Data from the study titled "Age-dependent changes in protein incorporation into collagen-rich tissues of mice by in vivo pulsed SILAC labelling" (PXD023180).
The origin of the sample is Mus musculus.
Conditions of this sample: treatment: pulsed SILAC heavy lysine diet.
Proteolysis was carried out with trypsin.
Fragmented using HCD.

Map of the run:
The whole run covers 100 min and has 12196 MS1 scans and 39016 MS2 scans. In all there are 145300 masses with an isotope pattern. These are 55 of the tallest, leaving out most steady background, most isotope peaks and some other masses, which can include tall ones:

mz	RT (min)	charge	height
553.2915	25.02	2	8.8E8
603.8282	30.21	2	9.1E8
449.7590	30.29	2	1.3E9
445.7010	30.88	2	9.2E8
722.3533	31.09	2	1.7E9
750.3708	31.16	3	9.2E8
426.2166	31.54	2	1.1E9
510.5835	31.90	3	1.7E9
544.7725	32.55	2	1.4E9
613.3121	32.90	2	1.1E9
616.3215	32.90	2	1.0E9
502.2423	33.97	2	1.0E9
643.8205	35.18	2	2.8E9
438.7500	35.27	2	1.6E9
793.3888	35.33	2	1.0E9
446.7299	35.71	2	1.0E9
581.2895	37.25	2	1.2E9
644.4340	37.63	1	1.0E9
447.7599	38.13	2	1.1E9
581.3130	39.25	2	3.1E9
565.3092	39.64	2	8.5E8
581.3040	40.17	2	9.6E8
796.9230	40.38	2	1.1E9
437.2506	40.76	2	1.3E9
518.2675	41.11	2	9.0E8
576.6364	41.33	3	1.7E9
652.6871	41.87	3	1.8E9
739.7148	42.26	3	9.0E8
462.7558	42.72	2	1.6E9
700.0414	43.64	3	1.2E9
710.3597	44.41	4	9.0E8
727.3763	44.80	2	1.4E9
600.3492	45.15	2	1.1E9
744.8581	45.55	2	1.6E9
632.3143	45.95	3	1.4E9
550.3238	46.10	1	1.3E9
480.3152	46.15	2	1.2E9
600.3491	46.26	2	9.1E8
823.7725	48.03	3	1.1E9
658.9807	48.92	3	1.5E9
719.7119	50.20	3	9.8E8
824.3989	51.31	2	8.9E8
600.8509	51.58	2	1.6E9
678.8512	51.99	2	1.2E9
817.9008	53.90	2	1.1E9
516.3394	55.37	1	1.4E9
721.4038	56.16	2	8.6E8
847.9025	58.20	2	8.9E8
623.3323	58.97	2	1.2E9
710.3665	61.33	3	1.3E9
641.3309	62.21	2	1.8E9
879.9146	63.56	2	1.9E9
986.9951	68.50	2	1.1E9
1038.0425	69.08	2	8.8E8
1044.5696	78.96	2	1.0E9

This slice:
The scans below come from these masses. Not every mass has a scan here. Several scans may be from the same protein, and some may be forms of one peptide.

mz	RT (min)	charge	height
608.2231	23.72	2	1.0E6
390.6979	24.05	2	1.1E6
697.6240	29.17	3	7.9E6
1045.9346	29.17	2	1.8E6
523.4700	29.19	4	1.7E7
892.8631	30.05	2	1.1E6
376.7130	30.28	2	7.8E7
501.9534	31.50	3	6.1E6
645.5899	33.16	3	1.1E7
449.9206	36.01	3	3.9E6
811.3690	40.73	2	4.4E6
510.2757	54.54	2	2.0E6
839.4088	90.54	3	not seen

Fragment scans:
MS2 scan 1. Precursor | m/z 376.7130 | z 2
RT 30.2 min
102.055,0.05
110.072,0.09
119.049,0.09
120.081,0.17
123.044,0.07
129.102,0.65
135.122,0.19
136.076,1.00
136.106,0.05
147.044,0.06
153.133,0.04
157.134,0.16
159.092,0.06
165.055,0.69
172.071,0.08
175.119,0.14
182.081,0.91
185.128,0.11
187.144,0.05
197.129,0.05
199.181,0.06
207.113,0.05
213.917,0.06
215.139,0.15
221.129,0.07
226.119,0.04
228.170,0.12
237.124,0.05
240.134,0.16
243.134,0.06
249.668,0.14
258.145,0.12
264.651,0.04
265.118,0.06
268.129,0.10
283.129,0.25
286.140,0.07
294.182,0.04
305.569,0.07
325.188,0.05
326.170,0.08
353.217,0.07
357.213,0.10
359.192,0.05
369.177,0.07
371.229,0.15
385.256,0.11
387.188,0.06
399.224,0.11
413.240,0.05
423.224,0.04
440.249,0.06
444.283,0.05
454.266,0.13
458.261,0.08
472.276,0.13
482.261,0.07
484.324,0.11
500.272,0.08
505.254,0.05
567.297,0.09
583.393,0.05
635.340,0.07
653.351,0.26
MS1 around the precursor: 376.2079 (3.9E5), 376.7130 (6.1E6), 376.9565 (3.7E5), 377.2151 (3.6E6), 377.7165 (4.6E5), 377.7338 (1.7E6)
What each peak is: 136.076: imm. Y; 182.081: y1; 157.134: a2; 185.128: b2; 458.261: b5; 440.249: b5-18
Suggested sequence: LATTALY
P(correct): 0.80
Lower-ranked matches: another sequence or form (prob. 0.20)

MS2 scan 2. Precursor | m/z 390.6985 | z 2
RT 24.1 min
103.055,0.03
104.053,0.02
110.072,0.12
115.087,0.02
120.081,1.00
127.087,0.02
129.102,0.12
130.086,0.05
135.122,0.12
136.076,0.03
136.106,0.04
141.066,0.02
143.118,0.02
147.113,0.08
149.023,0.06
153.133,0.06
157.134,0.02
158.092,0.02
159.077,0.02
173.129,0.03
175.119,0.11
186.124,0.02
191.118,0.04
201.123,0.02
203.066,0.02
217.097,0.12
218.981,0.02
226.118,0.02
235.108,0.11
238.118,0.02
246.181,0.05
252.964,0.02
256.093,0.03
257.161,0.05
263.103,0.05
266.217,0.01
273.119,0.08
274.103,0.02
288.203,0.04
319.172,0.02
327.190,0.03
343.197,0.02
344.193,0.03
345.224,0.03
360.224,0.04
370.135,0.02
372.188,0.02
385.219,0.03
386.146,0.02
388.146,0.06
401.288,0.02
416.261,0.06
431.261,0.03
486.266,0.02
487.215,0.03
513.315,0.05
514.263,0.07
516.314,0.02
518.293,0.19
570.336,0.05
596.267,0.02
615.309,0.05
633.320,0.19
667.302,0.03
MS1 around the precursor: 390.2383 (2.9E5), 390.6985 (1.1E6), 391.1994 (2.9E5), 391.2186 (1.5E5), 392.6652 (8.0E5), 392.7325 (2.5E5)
What each peak is: 120.081: imm. F; 518.293: y5; 633.320: y6; 129.102: y1-18; 235.108: a2; 147.113: y1; 273.119: internal SAN; 388.146: internal DSAN; 246.181: y2; 130.086: y1-17; 263.103: b2; 615.309: y6-18; 360.224: y3; 431.261: y4; 256.093: internal DSA-18; 343.197: y3-17; 372.188: internal SANV; 159.077: internal SA; 141.066: internal SA-18; 203.066: internal DS; 274.103: internal DSA
Suggested sequence: FDSANVK
P(correct): 0.98

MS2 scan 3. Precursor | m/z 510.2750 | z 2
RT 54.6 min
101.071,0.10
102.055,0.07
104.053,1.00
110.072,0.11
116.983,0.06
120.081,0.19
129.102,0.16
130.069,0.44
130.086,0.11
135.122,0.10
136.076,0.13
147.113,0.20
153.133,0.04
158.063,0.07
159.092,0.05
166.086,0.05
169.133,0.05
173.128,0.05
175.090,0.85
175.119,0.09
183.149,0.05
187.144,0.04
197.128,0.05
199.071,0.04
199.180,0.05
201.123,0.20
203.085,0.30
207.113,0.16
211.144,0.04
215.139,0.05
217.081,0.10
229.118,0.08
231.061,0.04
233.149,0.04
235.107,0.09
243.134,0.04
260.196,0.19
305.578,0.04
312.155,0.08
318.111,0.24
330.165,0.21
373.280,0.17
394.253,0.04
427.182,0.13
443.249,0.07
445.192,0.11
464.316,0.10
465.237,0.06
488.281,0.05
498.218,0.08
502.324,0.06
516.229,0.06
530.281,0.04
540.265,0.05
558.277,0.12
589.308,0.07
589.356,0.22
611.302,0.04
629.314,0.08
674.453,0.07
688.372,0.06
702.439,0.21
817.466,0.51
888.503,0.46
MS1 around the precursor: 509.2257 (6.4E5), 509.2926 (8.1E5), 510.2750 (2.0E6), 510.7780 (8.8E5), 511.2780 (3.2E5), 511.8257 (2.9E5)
What each peak is: 104.053: imm. M; 175.090: a2; 817.466: y7; 888.503: y8; 203.085: b2; 318.111: b3; 589.356: y5; 702.439: y6; 330.165: internal LSE; 201.123: internal LS; 147.113: y1; 260.196: y2; 373.280: y3; 129.102: y1-18; 445.192: internal DLSE; 130.086: y1-17; 217.081: internal SE; 312.155: internal LSE-18; 229.118: internal DL; 443.249: internal LSEL; 102.055: imm. E; 502.324: y4; 173.128: internal LS-28; 215.139: internal EL-28; 243.134: internal EL; 199.071: internal SE-18
Suggested sequence: MADLSELLK
P(correct): 0.99

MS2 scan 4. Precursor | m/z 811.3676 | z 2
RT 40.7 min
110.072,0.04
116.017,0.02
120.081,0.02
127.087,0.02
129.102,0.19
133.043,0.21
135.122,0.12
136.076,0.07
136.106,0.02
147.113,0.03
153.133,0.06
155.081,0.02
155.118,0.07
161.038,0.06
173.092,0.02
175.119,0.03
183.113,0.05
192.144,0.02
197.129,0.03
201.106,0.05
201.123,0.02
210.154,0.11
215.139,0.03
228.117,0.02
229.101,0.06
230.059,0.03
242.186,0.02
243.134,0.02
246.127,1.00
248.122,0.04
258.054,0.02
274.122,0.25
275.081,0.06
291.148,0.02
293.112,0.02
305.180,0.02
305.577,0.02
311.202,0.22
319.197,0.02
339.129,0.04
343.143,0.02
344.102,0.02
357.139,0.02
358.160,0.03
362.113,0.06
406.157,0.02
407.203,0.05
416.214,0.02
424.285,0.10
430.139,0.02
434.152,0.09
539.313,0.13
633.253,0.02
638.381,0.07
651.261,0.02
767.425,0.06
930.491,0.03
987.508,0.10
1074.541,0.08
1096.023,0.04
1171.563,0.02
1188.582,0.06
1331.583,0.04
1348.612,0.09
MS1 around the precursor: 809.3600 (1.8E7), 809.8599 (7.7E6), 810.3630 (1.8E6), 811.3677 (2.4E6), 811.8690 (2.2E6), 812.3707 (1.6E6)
What each peak is: 246.127: a2; 274.122: b2; 311.202: y3; 133.043: a1; 539.313: y5; 135.122: y1-18; 210.154: y2; 987.508: y9; 424.285: y4; 434.152: b3; 1348.612: y12; 1074.541: y10; 136.076: imm. Y; 638.381: y6; 1188.582: y11; 362.113: internal C(+57.02)NS; 275.081: internal C(+57.02)N; 153.133: y1; 767.425: y7; 1331.583: y12-17; 215.139: internal IT; 930.491: y8; 197.129: internal IT-18; 192.144: y2-18; 136.106: y1-17; 344.102: internal C(+57.02)NS-18; 1171.563: y11-17; 293.112: internal YE; 406.157: a3
Suggested sequence: C(+57.02)IC(+57.02)NSGYEVDITGK(+6.02)
P(correct): 0.99

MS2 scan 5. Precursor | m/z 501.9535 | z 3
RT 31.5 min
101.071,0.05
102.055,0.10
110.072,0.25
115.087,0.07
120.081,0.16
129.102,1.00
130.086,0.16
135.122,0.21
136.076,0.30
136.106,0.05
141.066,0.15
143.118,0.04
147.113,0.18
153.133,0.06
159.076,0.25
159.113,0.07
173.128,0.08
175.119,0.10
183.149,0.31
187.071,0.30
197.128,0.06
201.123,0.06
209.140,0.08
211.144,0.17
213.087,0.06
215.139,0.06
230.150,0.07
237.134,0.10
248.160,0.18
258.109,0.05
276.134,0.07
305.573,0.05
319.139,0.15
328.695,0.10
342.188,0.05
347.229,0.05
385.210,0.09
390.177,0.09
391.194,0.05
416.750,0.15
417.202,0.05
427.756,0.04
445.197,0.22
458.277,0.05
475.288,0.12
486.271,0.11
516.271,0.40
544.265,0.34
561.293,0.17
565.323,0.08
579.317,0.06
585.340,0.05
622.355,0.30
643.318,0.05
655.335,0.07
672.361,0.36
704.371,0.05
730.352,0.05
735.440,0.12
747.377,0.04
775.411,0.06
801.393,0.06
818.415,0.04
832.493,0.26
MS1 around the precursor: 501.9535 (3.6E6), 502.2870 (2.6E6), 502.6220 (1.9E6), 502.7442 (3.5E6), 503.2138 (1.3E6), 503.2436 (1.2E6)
What each peak is: 129.102: y1-18; 516.271: a5; 672.361: b6; 544.265: b5; 622.355: y6; 832.493: y8; 445.197: b4; 248.160: y2; 147.113: y1; 120.081: imm. F; 130.086: y1-17; 416.750: y8^2; 735.440: y7; 475.288: y5; 486.271: internal PLFGA; 385.210: b7^2; 276.134: internal FGA; 230.150: y2-18; 655.335: b6-17; 201.123: y4-17^2; 579.317: b11^2; 585.340: internal PLFGAV; 347.229: y3; 417.202: a4; 101.071: imm. Q; 342.188: b3
Suggested sequence: RGQCVKPLFGAVTK
P(correct): 0.99

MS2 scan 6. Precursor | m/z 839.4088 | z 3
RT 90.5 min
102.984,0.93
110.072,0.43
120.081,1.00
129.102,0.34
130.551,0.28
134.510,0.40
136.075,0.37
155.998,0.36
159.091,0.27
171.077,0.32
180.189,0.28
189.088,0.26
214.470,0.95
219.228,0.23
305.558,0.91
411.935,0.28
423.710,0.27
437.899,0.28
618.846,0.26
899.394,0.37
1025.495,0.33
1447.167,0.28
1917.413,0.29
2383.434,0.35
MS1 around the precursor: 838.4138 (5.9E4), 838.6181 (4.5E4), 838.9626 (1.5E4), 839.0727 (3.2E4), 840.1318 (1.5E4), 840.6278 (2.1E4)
What each peak is: no ion series assigned
Suggested sequence: unidentified

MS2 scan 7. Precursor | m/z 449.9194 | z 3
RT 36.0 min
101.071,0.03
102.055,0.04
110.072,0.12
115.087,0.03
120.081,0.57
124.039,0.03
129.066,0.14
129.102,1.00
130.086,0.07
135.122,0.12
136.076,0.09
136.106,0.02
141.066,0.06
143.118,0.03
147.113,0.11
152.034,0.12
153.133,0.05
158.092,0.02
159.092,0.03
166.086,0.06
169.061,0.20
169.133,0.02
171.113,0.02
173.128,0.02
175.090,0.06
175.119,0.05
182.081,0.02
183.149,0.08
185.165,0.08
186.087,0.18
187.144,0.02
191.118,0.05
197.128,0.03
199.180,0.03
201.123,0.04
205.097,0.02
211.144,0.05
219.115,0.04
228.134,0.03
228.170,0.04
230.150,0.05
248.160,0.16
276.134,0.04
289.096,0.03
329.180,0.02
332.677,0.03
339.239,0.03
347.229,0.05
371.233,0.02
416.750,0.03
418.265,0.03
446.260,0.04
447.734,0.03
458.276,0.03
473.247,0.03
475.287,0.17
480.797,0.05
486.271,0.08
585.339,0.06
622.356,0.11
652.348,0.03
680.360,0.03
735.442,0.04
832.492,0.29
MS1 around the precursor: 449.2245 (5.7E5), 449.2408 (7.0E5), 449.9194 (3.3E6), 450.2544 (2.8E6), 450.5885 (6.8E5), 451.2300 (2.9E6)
Compared with scan 5, this peptide measures about 156.10 Da lighter. Recurring here: that scan's y1, y2, y3, y5, y6, y7, y8 and y8^2. Moved by the same mass: that scan's b3 to 186.087 (b2 here), b4 to 289.096 (b3 here).
What each peak is: 129.102: y1-18; 120.081: imm. F; 832.492: y8; 169.061: b2-17; 186.087: b2; 475.287: y5; 248.160: y2; 129.066: internal GA; 622.356: y6; 147.113: y1; 183.149: internal PL-28; 486.271: internal PLFGA; 130.086: y1-17; 585.339: internal PLFGAV; 211.144: internal PL; 480.797: y9^2; 347.229: y3; 230.150: y2-18; 228.170: internal VK; 201.123: y4-17^2; 276.134: internal FGA; 735.442: y7; 418.265: y4; 143.118: internal AV-28; 101.071: imm. Q; 228.134: internal GAV; 289.096: b3; 416.750: y8^2; 339.239: internal KPL; 158.092: a2; 171.113: internal AV; 205.097: internal FG; 329.180: internal GAVT
Suggested sequence: GQCVKPLFGAVTK
P(correct): 0.99

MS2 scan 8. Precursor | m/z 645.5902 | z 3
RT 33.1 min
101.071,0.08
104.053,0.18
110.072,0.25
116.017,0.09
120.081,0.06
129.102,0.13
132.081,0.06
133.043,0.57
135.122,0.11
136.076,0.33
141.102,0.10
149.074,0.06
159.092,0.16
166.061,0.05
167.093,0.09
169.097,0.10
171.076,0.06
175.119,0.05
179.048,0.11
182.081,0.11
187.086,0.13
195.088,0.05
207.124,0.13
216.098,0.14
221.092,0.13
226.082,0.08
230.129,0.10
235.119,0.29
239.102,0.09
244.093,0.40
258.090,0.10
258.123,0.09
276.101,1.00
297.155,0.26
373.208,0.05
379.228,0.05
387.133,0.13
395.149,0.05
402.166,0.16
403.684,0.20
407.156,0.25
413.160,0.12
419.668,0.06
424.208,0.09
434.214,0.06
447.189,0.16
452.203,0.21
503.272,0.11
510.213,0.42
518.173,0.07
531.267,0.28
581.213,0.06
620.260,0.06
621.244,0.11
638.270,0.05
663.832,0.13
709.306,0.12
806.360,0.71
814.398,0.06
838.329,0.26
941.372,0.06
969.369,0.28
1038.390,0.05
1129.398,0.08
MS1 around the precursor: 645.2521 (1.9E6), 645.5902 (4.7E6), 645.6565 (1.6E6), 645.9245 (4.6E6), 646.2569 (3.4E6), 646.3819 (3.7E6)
What each peak is: 276.101: y2; 806.360: y7; 133.043: imm. C(cam); 510.213: y4; 235.119: internal HP; 531.267: internal PAQPH; 969.369: b8; 838.329: b7; 297.155: internal PAQ; 110.072: imm. H; 452.203: b4; 403.684: y7^2; 104.053: imm. M; 159.092: imm. W; 387.133: internal PC(+57.02)E; 207.124: internal HP-28; 413.160: y3; 709.306: y6; 179.048: y1; 621.244: y5-17; 258.090: y2-18; 230.129: a2; 141.102: internal PA-28; 169.097: internal PA; 424.208: a4; 258.123: b2; 167.093: internal GH-28; 1129.398: b9; 101.071: imm. Q; 518.173: internal PC(+57.02)EM; 941.372: a8; 419.668: b7^2; 434.214: internal AQPH; 195.088: internal GH; 638.270: y5; 395.149: y3-18
Suggested sequence: AWGHPC(+57.02)EMC(+57.02)PAQPHPC(+57.02)
P(correct): 0.99

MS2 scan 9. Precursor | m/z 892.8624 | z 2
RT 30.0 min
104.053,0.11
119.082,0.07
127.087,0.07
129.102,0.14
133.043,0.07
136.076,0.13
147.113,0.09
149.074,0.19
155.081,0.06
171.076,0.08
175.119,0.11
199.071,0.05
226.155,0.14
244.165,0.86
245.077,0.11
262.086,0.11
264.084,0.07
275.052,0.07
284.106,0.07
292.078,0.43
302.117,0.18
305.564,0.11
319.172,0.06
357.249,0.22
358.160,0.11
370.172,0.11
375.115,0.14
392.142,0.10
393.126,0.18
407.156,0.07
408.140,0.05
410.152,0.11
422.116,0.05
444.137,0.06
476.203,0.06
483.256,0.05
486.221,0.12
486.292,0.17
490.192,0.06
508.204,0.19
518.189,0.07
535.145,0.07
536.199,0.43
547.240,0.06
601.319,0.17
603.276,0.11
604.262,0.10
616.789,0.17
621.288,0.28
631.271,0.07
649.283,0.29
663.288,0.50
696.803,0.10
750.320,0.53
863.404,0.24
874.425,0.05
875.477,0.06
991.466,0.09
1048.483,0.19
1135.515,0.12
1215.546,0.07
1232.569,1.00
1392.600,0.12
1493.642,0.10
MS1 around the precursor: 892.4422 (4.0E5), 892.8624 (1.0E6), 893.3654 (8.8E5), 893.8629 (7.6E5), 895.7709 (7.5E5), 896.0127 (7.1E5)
What each peak is: 1232.569: y12; 750.320: y7; 663.288: y6; 292.078: b2; 863.404: y8; 1048.483: y10; 393.126: b3; 616.789: y12^2; 375.115: b3-18; 1392.600: y13; 1135.515: y11; 175.119: y1; 262.086: internal C(+57.02)T; 104.053: imm. M; 370.172: internal PSGQ; 696.803: y13^2; 1493.642: y14; 991.466: y9; 1215.546: y12-17; 264.084: a2; 133.043: imm. C(cam); 535.145: b4-18; 319.172: y3; 483.256: internal PSGQI; 422.116: internal C(+57.02)TC(+57.02)
Suggested sequence: MC(+57.02)TC(+57.02)PSGQISPSC(+57.02)GSR
P(correct): 0.99

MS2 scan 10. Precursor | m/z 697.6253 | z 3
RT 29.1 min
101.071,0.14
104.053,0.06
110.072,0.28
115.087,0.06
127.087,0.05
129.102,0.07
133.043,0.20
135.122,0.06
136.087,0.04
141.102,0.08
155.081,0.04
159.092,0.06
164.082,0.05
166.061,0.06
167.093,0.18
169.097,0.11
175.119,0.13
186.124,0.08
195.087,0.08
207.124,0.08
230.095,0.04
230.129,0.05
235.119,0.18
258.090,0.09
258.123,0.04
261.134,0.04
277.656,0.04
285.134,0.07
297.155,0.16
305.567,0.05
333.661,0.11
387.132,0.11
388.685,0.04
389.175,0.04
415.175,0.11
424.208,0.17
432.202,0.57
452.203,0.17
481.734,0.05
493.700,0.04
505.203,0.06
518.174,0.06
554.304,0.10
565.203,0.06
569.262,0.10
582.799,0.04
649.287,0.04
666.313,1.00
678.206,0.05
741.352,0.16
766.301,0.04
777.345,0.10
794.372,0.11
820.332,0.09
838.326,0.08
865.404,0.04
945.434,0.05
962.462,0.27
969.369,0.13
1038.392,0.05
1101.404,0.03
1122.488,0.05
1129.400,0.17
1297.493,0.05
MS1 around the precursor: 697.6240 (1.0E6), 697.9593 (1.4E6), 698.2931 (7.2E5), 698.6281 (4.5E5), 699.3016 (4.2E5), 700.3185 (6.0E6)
Against scan 8, the neutral mass is about 156.11 Da heavier. The peaks in common include scan 8's b2, b4, b7, b8 and b9. Moved by the same mass: scan 8's y2 to 432.202 (y3 here), y3 to 569.262 (y4 here), y4 to 666.313 (y5 here), y5 to 794.372 (y6 here), y6 to 865.404 (y7 here).
What each peak is: 666.313: y5; 432.202: y3; 110.072: imm. H; 962.462: y8; 133.043: imm. C(cam); 235.119: internal HP; 167.093: internal GH-28; 424.208: a4; 452.203: b4; 1129.400: b9; 297.155: internal PAQ; 101.071: imm. Q; 969.369: b8; 175.119: y1; 333.661: y5^2; 169.097: internal PA; 415.175: y3-17; 387.132: internal PC(+57.02)E; 794.372: y6; 777.345: y6-17; 569.262: y4; 258.090: internal PC(+57.02); 820.332: y13^2; 838.326: b7; 195.087: internal GH; 141.102: internal PA-28; 207.124: internal HP-28; 285.134: y4^2; 159.092: imm. W; 104.053: imm. M; 518.174: internal PC(+57.02)EM; 565.203: b9^2; 481.734: y8^2; 1122.488: y9; 678.206: internal PC(+57.02)EMC(+57.02); 945.434: y8-17; 1297.493: b11; 230.129: a2; 865.404: y7; 230.095: internal PC(+57.02)-28; 389.175: y6-17^2; 649.287: y5-17; 258.123: b2; 1101.404: a9
Suggested sequence: AWGHPC(+57.02)EMC(+57.02)PAQPHPC(+57.02)R
P(correct): 0.99

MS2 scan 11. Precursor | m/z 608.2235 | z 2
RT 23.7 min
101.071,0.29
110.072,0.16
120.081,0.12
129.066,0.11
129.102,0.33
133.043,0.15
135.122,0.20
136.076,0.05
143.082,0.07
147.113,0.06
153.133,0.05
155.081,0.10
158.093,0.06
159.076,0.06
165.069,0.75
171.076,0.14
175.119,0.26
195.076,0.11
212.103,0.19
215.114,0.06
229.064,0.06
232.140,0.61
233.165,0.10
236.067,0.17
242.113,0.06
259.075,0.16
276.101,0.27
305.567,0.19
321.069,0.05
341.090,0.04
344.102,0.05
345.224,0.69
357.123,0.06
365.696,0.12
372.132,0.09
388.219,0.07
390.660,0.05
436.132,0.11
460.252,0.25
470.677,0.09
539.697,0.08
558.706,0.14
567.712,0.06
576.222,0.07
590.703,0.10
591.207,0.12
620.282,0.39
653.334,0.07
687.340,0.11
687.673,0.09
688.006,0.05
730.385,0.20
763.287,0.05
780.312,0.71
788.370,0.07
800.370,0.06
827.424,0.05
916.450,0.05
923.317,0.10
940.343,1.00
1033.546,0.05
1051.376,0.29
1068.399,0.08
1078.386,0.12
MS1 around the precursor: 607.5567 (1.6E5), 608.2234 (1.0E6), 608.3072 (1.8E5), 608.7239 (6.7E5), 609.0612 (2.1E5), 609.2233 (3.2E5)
What each peak is: 940.343: y7; 780.312: y6; 345.224: y3; 232.140: y2; 620.282: y5; 1051.376: y8-17; 101.071: imm. Q; 276.101: b2; 175.119: y1; 460.252: y4; 212.103: b2-64; 259.075: b2-17; 133.043: imm. C(cam); 436.132: b3; 923.317: y7-17; 372.132: b3-64; 470.677: y7^2; 1068.399: y8; 576.222: prec-64^2; 215.114: y2-17; 158.093: y1-17; 321.069: internal C(+57.02)C(+57.02); 390.660: y6^2; 763.287: y6-17
Suggested sequence: M(+15.99)QC(+57.02)C(+57.02)C(+57.02)DLGR
P(correct): 0.99

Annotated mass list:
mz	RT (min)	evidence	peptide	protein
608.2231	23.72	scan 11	M(+15.99)QC(+57.02)C(+57.02)C(+57.02)DLGR	Fbn1
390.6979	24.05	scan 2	FDSANVK	Atp5f1d
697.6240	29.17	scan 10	AWGHPC(+57.02)EMC(+57.02)PAQPHPC(+57.02)R	Fbn1
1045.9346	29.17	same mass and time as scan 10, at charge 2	AWGHPC(+57.02)EMC(+57.02)PAQPHPC(+57.02)R	Fbn1
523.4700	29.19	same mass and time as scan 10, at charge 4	AWGHPC(+57.02)EMC(+57.02)PAQPHPC(+57.02)R	Fbn1
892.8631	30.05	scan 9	MC(+57.02)TC(+57.02)PSGQISPSC(+57.02)GSR	Fbn1
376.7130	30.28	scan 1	LATTALY (uncertain)	Hmox2, if the peptide is right
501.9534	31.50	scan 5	RGQCVKPLFGAVTK	Fbn1
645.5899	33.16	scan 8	AWGHPC(+57.02)EMC(+57.02)PAQPHPC(+57.02)	Fbn1
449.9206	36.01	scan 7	GQCVKPLFGAVTK	Fbn1
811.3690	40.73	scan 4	C(+57.02)IC(+57.02)NSGYEVDITGK(+6.02)	Fbn1
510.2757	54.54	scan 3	MADLSELLK	Hmox2
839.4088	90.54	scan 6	unassigned	-

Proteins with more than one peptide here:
- Scans 4, 5, 7, 8, 9, 10 and 11: 7 peptides of Fibrillin-1 (Fbn1, Q61554). These scans cover residues 99-114, 216-232, 356-364, 669-682 and 750-763 of its 2873 residues.